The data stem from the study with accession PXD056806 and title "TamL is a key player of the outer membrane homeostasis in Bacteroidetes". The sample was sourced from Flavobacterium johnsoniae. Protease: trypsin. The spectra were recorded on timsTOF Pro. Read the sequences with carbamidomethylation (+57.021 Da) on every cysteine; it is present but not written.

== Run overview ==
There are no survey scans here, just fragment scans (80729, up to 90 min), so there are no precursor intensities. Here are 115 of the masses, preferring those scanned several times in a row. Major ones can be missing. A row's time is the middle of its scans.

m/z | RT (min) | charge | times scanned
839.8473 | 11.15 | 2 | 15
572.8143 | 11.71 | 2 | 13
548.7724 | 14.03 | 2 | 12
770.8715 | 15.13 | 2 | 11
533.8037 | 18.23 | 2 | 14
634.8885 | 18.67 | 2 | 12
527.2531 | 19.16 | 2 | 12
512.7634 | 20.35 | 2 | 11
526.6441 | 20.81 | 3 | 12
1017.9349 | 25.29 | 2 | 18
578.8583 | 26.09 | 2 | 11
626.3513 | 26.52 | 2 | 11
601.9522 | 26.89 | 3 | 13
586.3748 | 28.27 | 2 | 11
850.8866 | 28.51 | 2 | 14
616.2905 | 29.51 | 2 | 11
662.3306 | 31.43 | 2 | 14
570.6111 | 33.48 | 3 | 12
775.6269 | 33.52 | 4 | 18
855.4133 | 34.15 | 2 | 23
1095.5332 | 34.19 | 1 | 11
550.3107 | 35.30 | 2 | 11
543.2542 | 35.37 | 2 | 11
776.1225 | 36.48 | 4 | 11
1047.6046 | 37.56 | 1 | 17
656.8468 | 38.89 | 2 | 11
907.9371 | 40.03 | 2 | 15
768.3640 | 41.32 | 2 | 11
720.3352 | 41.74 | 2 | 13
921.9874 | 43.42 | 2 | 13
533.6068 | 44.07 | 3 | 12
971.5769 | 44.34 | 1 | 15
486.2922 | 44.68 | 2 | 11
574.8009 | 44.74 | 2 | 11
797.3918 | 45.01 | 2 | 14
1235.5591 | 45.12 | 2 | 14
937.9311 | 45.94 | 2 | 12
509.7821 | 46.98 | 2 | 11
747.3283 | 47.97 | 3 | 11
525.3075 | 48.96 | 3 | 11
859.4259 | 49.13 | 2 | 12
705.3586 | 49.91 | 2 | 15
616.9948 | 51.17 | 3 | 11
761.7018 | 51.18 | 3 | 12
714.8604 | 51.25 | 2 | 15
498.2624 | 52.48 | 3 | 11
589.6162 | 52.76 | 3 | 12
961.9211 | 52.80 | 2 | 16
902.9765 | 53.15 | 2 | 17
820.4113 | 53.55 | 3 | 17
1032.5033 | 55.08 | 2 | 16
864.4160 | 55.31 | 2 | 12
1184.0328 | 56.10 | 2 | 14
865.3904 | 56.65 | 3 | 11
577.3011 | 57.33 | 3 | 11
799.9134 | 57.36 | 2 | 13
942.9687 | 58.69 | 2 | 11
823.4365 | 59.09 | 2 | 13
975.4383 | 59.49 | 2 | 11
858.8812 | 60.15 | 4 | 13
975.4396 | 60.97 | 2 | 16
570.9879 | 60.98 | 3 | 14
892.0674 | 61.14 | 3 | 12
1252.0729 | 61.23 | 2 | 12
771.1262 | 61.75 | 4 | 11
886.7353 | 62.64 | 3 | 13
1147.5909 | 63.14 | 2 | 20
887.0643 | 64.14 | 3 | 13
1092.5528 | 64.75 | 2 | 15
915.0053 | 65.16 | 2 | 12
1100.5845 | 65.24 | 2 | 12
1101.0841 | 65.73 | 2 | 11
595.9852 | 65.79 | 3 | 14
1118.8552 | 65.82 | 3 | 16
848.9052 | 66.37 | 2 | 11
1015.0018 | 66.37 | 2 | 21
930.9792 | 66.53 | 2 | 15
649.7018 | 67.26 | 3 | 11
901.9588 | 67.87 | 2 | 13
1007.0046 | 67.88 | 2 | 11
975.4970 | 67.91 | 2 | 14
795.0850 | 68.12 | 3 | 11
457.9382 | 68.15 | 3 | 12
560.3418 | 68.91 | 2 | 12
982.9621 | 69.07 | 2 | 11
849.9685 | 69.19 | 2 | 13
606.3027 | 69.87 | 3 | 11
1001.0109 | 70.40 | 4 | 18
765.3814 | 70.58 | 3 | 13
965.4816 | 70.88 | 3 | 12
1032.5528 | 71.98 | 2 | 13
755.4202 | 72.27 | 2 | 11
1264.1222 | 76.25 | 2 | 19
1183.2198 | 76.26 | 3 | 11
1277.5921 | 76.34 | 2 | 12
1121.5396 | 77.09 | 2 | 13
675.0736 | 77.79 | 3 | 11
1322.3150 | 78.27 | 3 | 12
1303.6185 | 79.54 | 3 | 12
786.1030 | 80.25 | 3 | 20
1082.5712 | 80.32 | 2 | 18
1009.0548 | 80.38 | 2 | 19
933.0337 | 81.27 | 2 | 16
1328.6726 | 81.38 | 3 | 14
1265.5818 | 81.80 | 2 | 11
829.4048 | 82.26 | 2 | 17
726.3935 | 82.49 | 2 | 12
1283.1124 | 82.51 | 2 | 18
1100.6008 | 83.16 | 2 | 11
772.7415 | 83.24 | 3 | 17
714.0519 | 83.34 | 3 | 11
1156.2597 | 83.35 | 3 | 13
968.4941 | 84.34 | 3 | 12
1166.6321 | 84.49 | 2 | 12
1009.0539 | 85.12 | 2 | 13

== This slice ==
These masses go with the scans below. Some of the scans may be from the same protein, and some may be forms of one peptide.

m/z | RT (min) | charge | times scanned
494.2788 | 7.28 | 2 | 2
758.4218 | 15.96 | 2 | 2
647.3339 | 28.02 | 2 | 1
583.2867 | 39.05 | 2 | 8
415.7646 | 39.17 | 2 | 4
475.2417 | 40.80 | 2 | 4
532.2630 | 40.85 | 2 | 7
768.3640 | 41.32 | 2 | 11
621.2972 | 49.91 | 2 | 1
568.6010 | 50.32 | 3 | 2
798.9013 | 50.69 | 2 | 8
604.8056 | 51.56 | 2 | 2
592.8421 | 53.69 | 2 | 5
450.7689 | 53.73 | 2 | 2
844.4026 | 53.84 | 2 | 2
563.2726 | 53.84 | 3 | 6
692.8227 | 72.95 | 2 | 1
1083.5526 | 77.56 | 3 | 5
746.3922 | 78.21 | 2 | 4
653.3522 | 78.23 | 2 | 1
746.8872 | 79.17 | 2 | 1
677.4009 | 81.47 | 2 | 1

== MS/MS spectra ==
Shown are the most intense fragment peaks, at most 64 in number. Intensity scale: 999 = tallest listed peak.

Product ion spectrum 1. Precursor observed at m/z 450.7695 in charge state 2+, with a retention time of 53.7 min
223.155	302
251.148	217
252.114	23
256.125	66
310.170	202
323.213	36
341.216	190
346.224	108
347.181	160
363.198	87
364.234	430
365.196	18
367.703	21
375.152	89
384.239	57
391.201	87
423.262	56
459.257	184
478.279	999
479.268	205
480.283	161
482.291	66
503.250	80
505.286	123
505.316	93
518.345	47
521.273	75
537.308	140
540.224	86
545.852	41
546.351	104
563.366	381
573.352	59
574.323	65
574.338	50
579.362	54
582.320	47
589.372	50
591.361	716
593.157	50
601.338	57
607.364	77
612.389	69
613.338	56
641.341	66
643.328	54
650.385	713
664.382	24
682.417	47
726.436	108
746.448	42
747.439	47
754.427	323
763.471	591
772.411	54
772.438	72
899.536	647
Ion assignments:
y2	310.170
y3	423.262
y4	537.308
y5	650.385
y6	763.471
b2	251.148
b3	364.234
b4	478.279
b5	591.361
b6	754.427
y6-NH3	746.448
b3-H2O	346.224
b5-H2O	573.352
b5-NH3	574.338
a2	223.155
a5	563.366
int(IIN)	341.216
Peptide: HIINLYK
Probability correct: 0.99
Not ruled out: -

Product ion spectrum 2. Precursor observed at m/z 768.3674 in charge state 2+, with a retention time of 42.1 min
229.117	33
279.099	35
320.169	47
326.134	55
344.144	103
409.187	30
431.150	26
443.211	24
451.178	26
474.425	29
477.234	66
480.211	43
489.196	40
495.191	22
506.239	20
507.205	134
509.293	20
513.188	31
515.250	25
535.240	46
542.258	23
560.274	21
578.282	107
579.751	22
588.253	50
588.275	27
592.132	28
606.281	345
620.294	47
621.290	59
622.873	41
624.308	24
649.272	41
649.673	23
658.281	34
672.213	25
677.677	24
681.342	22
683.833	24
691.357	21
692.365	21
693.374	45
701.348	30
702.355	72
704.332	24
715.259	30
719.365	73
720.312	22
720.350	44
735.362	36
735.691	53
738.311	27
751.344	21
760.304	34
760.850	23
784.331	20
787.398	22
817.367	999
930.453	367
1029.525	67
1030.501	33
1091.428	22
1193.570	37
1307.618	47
Ion assignments:
y5	535.240
y6	649.272
y7	720.312
y8	817.367
y8^2+	409.187
y9	930.453
y10	1029.525
y12	1307.618
b2	229.117
b3	344.144
b4	507.205
b5	606.281
b6	719.365
b3-H2O	326.134
b4-H2O	489.196
b5-H2O	588.275
b6-H2O	701.348
a5	578.282
int(DY)	279.099
int(VDYV)	477.234
Peptide: EVDYVIPANDDASK
Probability correct: 0.99
Not ruled out: -

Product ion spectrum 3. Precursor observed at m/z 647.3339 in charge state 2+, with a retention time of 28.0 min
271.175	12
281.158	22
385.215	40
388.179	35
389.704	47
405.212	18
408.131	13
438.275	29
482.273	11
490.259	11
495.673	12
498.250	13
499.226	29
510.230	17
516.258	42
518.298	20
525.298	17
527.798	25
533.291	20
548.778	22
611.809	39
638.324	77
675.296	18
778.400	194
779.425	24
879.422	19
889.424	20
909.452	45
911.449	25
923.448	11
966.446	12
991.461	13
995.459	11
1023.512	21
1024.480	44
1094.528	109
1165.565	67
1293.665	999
Ion assignments:
y3	405.212
y4	518.298
y6	778.400
y6^2+	389.704
y7	909.452
y8	1023.512
y9	1094.528
y10	1165.565
b3	271.175
b4	385.215
b5	516.258
y3-NH3	388.179
b5-H2O	498.250
b5-NH3	499.226
parent-H2O^2+	638.324
parent	1293.665
Peptide: KAANMPYITER
Probability correct: 0.99
Not ruled out: -

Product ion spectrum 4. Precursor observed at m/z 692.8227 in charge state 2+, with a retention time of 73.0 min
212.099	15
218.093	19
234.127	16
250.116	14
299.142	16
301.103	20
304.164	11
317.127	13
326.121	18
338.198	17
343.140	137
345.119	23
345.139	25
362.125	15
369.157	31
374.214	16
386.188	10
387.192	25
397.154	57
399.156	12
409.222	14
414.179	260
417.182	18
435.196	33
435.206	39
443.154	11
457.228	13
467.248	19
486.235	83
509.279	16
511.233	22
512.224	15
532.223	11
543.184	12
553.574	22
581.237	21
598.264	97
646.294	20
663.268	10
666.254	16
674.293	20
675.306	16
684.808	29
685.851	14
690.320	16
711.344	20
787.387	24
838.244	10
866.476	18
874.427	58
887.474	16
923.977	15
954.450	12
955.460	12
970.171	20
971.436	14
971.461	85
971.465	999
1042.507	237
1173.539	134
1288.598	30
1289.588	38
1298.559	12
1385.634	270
Ion assignments:
y2	304.164
y3	435.206
y4	598.264
y5	711.344
y6	874.427
y7	971.465
y7^2+	486.235
y8	1042.507
y9	1173.539
b2	212.099
b3	343.140
b4	414.179
b5	511.233
b6	674.293
b7	787.387
y4-NH3	581.237
y7-NH3	954.450
b3-NH3	326.121
b4-NH3	397.154
a4	386.188
int(NMA)	317.127
y7-NH3 iso1	955.460
Peptide: PNMAPYIYMER
Probability correct: 0.99
Not ruled out: -

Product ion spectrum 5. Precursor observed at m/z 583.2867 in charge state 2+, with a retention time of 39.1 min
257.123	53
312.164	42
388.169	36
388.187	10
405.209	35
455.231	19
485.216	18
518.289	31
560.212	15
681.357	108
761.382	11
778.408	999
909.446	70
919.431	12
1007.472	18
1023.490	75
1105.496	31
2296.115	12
Compared with scan 3, the neutral mass is about 128.09 Da lighter. Shared peaks include that scan's y3, y4, y6, y7 and y8. Shifted by that mass: scan 3's b4 to 257.123 (b3 here), b5 to 388.169 (b4 here).
Ion assignments:
y3	405.209
y4	518.289
y5	681.357
y6	778.408
y7	909.446
y7^2+	455.231
y8	1023.490
b3	257.123
b4	388.169
b5	485.216
y3-NH3	388.187
y6-NH3	761.382
Peptide: AANMPYITER
Probability correct: 0.99
Not ruled out: -

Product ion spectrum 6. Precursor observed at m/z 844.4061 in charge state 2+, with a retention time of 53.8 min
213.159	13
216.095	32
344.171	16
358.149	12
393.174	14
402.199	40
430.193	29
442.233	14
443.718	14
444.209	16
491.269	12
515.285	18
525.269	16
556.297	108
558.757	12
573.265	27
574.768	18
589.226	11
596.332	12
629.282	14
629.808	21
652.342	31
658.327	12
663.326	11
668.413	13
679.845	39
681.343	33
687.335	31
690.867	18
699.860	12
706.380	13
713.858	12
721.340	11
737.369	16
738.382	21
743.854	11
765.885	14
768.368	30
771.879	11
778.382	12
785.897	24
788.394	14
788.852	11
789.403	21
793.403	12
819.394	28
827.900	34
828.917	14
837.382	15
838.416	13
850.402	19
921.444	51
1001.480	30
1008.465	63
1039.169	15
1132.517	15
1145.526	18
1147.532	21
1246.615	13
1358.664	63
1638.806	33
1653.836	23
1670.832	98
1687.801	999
Ion assignments:
y4	556.297
y5	687.335
y6	850.402
y7	921.444
y8	1008.465
y9	1145.526
y9^2+	573.265
y10^2+	629.808
b2	216.095
b4	430.193
b8	838.416
b9	1001.480
b10	1132.517
b5-H2O	525.269
a4	402.199
parent	1687.801
Peptide: SQDVLHSAYMPHFR
Probability correct: 0.99
Not ruled out: -

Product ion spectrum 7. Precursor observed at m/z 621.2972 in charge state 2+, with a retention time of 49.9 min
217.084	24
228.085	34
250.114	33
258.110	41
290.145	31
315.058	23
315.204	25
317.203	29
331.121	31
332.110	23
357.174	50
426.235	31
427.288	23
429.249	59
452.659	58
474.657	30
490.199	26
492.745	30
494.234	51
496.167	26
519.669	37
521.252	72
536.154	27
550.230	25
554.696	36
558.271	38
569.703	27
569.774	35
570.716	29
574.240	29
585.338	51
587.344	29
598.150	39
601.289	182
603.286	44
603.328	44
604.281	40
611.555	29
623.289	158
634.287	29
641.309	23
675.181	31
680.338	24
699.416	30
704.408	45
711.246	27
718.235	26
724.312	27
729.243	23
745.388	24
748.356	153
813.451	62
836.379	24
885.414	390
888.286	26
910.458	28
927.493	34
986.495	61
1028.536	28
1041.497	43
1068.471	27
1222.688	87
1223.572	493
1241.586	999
Ion assignments:
y5	601.289
y6	748.356
y7	885.414
y8^2+	492.745
y9	1041.497
y9^2+	521.252
b3	258.110
b4	357.174
b5	494.234
b6	641.309
b6-H2O	623.289
parent	1241.586
Peptide: EAGVHFGHMTR
Probability correct: 0.99
Not ruled out: -

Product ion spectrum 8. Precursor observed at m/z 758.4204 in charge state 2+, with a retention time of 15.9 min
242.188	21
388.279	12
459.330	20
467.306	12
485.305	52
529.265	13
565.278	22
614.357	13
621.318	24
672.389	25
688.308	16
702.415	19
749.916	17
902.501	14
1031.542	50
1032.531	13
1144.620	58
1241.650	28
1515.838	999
Ion assignments:
y4	459.330
y6	702.415
y8	902.501
y9	1031.542
y10	1144.620
y12^2+	672.389
b5	485.305
b6	614.357
b10^2+	529.265
b12	1241.650
b12^2+	621.318
b5-H2O	467.306
parent-NH3^2+	749.916
parent	1515.838
Peptide: TAAKIEEANEALKK
Probability correct: 0.99
Not ruled out: -

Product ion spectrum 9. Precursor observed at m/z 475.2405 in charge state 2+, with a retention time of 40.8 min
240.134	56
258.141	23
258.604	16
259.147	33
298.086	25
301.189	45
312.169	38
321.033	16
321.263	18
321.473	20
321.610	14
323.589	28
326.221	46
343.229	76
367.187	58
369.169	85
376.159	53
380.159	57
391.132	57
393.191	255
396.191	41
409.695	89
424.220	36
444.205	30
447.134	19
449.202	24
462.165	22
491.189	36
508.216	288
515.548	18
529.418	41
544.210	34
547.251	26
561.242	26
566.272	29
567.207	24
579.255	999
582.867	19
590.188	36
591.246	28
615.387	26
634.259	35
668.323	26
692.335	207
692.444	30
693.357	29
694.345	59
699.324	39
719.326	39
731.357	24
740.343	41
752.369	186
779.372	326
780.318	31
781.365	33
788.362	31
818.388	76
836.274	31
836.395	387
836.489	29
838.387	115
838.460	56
Ion assignments:
y3	393.191
y4	508.216
y5	579.255
y6	692.335
y7	779.372
y8	836.395
b3	258.141
y3-NH3	376.159
y4-NH3	491.189
y5-H2O	561.242
y8-H2O	818.388
y8-H2O^2+	409.695
b3-H2O	240.134
Peptide: LGSIADMSR
Probability correct: 0.99
Not ruled out: -

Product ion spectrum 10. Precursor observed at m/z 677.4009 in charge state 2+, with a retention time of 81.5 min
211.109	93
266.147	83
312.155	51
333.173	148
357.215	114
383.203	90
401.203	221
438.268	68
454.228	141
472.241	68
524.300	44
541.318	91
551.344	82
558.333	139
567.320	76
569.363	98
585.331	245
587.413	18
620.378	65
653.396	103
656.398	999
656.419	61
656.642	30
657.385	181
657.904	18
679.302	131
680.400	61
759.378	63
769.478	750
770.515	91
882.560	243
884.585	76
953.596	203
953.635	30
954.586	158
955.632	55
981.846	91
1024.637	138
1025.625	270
Ion assignments:
y3	333.173
y6	656.398
y7	769.478
y8	882.560
y9	953.596
y10	1024.637
y11^2+	569.363
b4	401.203
b5	472.241
b6	585.331
b3-H2O	312.155
b5-H2O	454.228
b6-H2O	567.320
b7-H2O	680.400
Peptide: ESLAALLPLLDAK
Probability correct: 0.99
Not ruled out: -

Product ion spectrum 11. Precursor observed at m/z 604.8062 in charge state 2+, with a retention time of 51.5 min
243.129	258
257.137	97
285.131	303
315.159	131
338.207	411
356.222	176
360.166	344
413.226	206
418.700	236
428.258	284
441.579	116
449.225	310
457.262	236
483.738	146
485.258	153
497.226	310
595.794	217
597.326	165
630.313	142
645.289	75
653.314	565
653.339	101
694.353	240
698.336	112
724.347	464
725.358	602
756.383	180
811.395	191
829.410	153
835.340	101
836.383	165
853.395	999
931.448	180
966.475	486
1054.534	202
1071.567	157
Ion assignments:
y3	360.166
y4	497.226
y6	653.314
y7	724.347
y8	853.395
y9	966.475
y9^2+	483.738
b3	356.222
b4	485.258
b3-H2O	338.207
a4	457.262
parent-H2O^2+	595.794
int(HF-CO)	257.137
int(HF)	285.131
Peptide: ELLEAGVHFGH
Probability correct: 0.99
Not ruled out: -

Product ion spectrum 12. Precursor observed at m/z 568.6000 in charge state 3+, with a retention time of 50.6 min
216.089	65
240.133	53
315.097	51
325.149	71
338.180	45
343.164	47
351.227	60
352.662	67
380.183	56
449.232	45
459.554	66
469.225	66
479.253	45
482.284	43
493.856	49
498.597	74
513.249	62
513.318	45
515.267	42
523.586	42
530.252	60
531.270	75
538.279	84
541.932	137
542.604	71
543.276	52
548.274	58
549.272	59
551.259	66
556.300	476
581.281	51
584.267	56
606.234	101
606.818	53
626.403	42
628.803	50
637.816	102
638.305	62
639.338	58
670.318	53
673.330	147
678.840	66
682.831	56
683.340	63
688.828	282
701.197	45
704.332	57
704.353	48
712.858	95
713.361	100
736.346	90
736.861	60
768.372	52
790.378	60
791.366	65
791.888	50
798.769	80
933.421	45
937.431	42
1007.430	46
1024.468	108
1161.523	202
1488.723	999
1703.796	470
Compared with scan 6, this peptide measures about 15.98 Da heavier. Recurring here: that scan's y4. Shifted by that mass: that scan's y7 to 937.431, y8 to 1024.468, y9 to 1161.523.
Ion assignments:
y4	556.300
y7	937.431
y7^2+	469.225
y8	1024.468
y9	1161.523
y10^2+	637.816
y12	1488.723
b5	543.276
y5-CH4SO	639.338
y8-NH3	1007.430
y10-H2O^2+	628.803
y11-NH3^2+	678.840
y12-NH3^2+	736.346
parent	1703.796
int(LHS)	338.180
int(QDV)	343.164
Peptide: SQDVLHSAYM[+15.9949]PHFR
Probability correct: 0.90
Not ruled out: -

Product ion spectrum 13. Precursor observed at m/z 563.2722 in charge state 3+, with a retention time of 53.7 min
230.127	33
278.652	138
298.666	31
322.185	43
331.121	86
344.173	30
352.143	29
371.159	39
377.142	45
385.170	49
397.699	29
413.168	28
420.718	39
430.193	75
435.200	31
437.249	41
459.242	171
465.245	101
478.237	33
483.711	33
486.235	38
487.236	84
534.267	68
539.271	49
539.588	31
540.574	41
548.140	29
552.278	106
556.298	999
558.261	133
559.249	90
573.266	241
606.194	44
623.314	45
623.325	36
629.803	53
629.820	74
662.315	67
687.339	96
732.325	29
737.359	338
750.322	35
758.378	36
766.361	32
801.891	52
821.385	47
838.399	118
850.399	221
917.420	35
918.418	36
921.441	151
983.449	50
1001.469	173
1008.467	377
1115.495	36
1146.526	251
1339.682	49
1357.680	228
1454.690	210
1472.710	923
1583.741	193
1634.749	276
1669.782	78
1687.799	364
The same neutral mass as scan 6, in a different charge state and at about the same time. Shared peaks include scan 6's b9, y4, y5, y6, y7, y8, y9^2+ and y10^2+.
Ion assignments:
y2	322.185
y3	459.242
y3^2+	230.127
y4	556.298
y4^2+	278.652
y5	687.339
y5^2+	344.173
y6	850.399
y7	921.441
y8	1008.467
y9^2+	573.266
y10^2+	629.803
y11	1357.680
y12	1472.710
b3	331.121
b4	430.193
b8	838.399
b9	1001.469
y4-NH3	539.271
y11-H2O	1339.682
y12-H2O	1454.690
y13-NH3	1583.741
b4-NH3	413.168
b6-H2O	662.315
b8-NH3	821.385
b9-H2O	983.449
b10-NH3	1115.495
parent	1687.799
int(VLHS)	437.249
int(DVLH)	465.245
Peptide: SQDVLHSAYMPHFR
Probability correct: 0.99
Not ruled out: -

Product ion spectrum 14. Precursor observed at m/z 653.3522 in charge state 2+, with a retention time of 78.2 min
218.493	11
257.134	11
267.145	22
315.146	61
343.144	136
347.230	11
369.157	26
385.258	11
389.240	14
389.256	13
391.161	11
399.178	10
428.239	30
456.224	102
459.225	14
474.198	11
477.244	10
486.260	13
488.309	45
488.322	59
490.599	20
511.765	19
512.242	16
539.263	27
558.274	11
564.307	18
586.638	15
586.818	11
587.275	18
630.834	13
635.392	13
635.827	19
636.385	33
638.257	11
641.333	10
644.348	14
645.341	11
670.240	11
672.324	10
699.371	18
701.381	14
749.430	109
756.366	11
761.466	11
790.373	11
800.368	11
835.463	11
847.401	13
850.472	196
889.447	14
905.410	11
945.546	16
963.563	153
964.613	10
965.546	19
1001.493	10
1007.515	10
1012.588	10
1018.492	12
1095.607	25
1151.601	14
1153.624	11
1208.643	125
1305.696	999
Ion assignments:
y3	389.256
y4	488.322
y5	635.392
y6	749.430
y7	850.472
y8	963.563
y10	1151.601
y11	1208.643
b4	343.144
b5	456.224
b10	1018.492
y8-H2O	945.546
b6-H2O	539.263
b8-H2O	800.368
b10-NH3	1001.493
a4	315.146
parent-H2O^2+	644.348
parent	1305.696
Peptide: PGGMLTNFVTIR
Probability correct: 0.99
Not ruled out: -

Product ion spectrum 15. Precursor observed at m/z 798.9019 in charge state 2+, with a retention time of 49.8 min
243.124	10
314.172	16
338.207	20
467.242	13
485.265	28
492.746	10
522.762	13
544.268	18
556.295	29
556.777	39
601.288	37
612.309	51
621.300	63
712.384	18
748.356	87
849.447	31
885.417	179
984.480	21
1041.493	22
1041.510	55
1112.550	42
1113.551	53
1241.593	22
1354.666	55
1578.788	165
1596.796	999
Against scan 7, the neutral mass is about 355.21 Da heavier. Shared peaks include that scan's y5, y6, y7, y8^2+ and y9. Shifted by that mass: scan 7's b4 to 712.384 (b7 here), b5 to 849.447 (b8 here).
Ion assignments:
y4	544.268
y5	601.288
y6	748.356
y7	885.417
y8	984.480
y8^2+	492.746
y9	1041.510
y10	1112.550
y10^2+	556.777
y11	1241.593
y11^2+	621.300
y12	1354.666
b4	485.265
b5	556.295
b7	712.384
b8	849.447
b3-H2O	338.207
b4-H2O	467.242
parent	1596.796
int(LEA)	314.172
y10 iso1	1113.551
Peptide: ELLEAGVHFGHMTR
Probability correct: 0.99
Not ruled out: -

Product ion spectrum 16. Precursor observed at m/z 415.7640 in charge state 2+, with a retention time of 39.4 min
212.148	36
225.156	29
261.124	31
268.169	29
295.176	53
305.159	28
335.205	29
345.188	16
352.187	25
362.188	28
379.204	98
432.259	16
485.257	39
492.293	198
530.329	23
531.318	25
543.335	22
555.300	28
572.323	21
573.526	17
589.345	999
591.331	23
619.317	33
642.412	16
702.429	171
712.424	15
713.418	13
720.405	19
Ion assignments:
y6	589.345
y6^2+	295.176
y7	702.429
y6-NH3	572.323
b2-NH3	225.156
Peptide: KIAASGRK
Probability correct: 0.65
Not ruled out: other 0.35

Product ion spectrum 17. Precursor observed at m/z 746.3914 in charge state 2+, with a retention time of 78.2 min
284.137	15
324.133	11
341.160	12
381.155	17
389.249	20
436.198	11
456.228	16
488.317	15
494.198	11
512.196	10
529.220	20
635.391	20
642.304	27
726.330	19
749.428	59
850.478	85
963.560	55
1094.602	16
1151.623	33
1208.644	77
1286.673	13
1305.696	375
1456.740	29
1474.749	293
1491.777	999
Compared with scan 14, the neutral mass is about 186.08 Da heavier. Shared peaks include scan 14's y3, y4, y5, y6, y7, y8, y10 and y11. Moved by the same mass: that scan's b4 to 529.220 (b5 here), b5 to 642.304 (b6 here).
Ion assignments:
y3	389.249
y4	488.317
y5	635.391
y6	749.428
y7	850.478
y8	963.560
y9	1094.602
y10	1151.623
y11	1208.644
y12	1305.696
b2	284.137
b3	341.160
b5	529.220
b6	642.304
parent	1491.777
int(PGGML)	456.228
Peptide: WPGGMLTNFVTIR
Probability correct: 0.99
Not ruled out: -

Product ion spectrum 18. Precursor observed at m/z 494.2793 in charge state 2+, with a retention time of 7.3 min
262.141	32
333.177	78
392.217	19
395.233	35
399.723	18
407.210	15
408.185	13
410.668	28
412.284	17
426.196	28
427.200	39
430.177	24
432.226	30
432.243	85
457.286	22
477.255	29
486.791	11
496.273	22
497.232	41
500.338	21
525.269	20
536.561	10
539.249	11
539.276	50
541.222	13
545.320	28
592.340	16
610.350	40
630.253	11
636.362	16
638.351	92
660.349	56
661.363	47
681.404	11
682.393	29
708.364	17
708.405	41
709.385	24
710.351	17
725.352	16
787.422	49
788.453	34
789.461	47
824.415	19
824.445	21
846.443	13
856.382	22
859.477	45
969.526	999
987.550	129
Ion assignments:
y2	262.141
y3	333.177
y4	432.243
y5	545.320
y6	660.349
y7	788.453
y8	859.477
b4-NH3	426.196
b5-NH3	539.276
b6-NH3	638.351
b7-H2O	708.405
b7-NH3	709.385
b8-NH3	824.415
Peptide: QAKDIVADK
Probability correct: 0.99
Not ruled out: -

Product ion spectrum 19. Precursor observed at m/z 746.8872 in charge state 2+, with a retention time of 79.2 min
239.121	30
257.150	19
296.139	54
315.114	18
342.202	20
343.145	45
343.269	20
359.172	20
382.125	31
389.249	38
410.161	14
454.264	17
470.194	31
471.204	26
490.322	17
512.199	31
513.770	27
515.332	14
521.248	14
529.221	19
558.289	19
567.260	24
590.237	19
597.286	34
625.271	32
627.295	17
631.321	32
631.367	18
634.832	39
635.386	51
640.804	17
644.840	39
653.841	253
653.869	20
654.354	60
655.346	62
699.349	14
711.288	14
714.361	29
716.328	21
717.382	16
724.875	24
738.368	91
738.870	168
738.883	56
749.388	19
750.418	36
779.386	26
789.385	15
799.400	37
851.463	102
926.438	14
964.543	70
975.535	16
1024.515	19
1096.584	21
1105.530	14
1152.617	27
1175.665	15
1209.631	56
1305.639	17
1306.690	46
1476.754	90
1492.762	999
Against scan 17, the neutral mass is about 0.99 Da heavier. The peaks in common include that scan's b5, y3 and y5. Shifted by that mass: that scan's y6 to 750.418, y7 to 851.463, y8 to 964.543, y10 to 1152.617, y11 to 1209.631.
Ion assignments:
y3	389.249
y5	635.386
y6	750.418
y7	851.463
y8	964.543
y10	1152.617
y11	1209.631
y12	1306.690
y12^2+	653.841
b5	529.221
y12-H2O^2+	644.840
parent-NH3^2+	738.368
parent	1492.762
int(PGGM)	343.145
int(GGML)	359.172
Peptide: WPGGMLTN[+0.9840]FVTIR
Probability correct: 0.99
Not ruled out: -

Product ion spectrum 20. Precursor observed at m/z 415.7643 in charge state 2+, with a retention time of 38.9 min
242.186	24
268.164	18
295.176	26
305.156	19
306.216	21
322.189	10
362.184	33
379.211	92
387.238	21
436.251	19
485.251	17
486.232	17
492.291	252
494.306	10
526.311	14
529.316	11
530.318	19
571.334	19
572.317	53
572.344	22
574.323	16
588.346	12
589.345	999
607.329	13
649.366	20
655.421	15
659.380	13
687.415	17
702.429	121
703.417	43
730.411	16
Ion assignments:
y6	589.345
y6^2+	295.176
y7	702.429
b2	242.186
y6-H2O	571.334
y6-NH3	572.317
Peptide: KIAASGRK
Probability correct: 0.70
Not ruled out: other 0.30

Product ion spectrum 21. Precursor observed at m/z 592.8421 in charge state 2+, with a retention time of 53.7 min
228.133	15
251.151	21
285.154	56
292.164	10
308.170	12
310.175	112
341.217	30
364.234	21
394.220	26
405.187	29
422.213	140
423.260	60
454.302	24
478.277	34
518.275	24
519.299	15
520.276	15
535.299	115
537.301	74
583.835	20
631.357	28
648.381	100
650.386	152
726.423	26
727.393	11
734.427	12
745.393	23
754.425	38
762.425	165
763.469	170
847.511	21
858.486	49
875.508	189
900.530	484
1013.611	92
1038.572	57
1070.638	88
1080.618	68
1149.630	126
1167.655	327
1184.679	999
Against scan 1, this peptide measures about 284.15 Da heavier. Shared peaks include scan 1's y2, y3, y4, y5 and y6. Shifted by that mass: scan 1's b2 to 535.299 (b5 here), b3 to 648.381 (b6 here), b4 to 762.425 (b7 here), b5 to 875.508 (b8 here), b6 to 1038.572 (b9 here).
Ion assignments:
y2	310.175
y3	423.260
y4	537.301
y5	650.386
y6	763.469
y7	900.530
y8	1013.611
y9	1070.638
b3	285.154
b4	422.213
b5	535.299
b6	648.381
b7	762.425
b8	875.508
b9	1038.572
y2-H2O	292.164
y4-NH3	520.276
b4-NH3	405.187
b5-NH3	518.275
b6-NH3	631.357
b7-NH3	745.393
b8-NH3	858.486
a4	394.220
a7	734.427
a8	847.511
parent-H2O^2+	583.835
parent	1184.679
int(IN)	228.133
int(IH)	251.151
int(GIH)	308.170
int(IIN)	341.217
int(IHI)	364.234
int(IINL)	454.302
int(HIIN)	478.277
Peptide: NGIHIINLYK
Probability correct: 0.99
Not ruled out: -

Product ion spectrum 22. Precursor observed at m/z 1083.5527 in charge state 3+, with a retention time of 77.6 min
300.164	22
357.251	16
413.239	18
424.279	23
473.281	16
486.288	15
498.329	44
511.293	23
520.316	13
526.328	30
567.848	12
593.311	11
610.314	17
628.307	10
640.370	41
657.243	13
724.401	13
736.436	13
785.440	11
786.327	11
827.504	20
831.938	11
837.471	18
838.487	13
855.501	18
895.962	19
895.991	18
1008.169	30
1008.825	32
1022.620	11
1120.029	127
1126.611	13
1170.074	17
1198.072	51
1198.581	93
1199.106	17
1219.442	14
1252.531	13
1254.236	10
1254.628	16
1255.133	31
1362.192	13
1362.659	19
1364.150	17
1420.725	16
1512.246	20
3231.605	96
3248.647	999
Ion assignments:
y3	357.251
y6	736.436
y10^2+	567.848
y16^2+	895.962
y20^2+	1120.029
y22^2+	1198.072
y23^2+	1254.628
b4	413.239
b5	526.328
b6	640.370
b7-NH3	724.401
b8-NH3	837.471
a5	498.329
parent	3248.647
y22^2+ iso1	1198.581
y23^2+ iso1	1255.133
Peptide: LIEGINTLGVDMSDPNSQDDIVVSELHIPK
Probability correct: 0.90
Not ruled out: -

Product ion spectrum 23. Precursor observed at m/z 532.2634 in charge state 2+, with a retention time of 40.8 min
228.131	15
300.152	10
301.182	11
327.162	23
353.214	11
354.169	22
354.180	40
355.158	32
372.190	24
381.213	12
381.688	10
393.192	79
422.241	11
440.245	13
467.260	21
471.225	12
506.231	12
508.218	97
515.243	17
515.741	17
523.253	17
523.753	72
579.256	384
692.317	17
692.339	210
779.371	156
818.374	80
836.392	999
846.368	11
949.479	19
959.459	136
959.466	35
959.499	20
Compared with scan 9, the neutral mass is about 114.05 Da heavier. Recurring here: that scan's y3, y4, y5, y6, y7 and y8. Moved by the same mass: that scan's b3 to 372.190 (b4 here).
Ion assignments:
y3	393.192
y4	508.218
y5	579.256
y6	692.339
y7	779.371
y8	836.392
y9	949.479
b2	228.131
b4	372.190
b4-H2O	354.180
b4-NH3	355.158
b5-H2O	467.260
parent-H2O^2+	523.253
parent-NH3^2+	523.753
Peptide: NLGSIADMSR
Probability correct: 0.99
Not ruled out: -

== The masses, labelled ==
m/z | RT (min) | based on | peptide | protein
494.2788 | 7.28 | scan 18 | QAKDIVADK | rpsB
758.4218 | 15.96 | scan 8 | TAAKIEEANEALKK | rpsB
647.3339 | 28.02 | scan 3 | KAANMPYITER | rpsB
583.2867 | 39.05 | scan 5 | AANMPYITER | rpsB
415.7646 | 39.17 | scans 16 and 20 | KIAASGRK (uncertain) | rpsB, if the peptide is right
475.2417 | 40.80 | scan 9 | LGSIADMSR | rpsB
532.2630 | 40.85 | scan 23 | NLGSIADMSR | rpsB
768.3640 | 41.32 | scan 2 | EVDYVIPANDDASK | rpsB
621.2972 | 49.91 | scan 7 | EAGVHFGHMTR | rpsB
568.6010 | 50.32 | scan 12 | SQDVLHSAYM[+15.9949]PHFR | cytochrome-c oxidase (A0A1M6RCL9)
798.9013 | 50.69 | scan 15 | ELLEAGVHFGHMTR | rpsB
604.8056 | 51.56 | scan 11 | ELLEAGVHFGH | rpsB
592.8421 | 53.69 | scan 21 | NGIHIINLYK | rpsB
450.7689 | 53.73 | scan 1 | HIINLYK | rpsB
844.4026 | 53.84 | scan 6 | SQDVLHSAYMPHFR | cytochrome-c oxidase (A0A1M6RCL9)
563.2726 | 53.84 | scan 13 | SQDVLHSAYMPHFR | cytochrome-c oxidase (A0A1M6RCL9)
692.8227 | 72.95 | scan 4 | PNMAPYIYMER | rpsB
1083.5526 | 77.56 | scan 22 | LIEGINTLGVDMSDPNSQDDIVVSELHIPK | cytochrome-c oxidase (A0A1M6RCL9)
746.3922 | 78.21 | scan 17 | WPGGMLTNFVTIR | rpsB
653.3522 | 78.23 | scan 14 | PGGMLTNFVTIR | rpsB
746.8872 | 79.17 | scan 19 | WPGGMLTN[+0.9840]FVTIR | rpsB
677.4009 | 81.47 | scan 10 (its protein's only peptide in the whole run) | ESLAALLPLLDAK | Acetolactate synthase (A0A1M5ST43) (rests on one peptide)

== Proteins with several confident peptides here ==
- Scans 1, 2, 3, 4, 5, 7, 8, 9, 11, 14, 15, 17, 18, 19, 21 and 23: 15 peptides of Small ribosomal subunit protein uS2 (rpsB, A5FJG9). These scans cover residues 9-22, 26-60, 76-84, 86-109, 148-157 and 196-209 of its 254 residues. Scans 16 and 20 may belong here too.
- Scans 6, 12, 13 and 22: 2 peptides of cytochrome-c oxidase (SAMN05444388_101275, A0A1M6RCL9). These scans cover residues 196-225 and 235-248 of its 396 residues.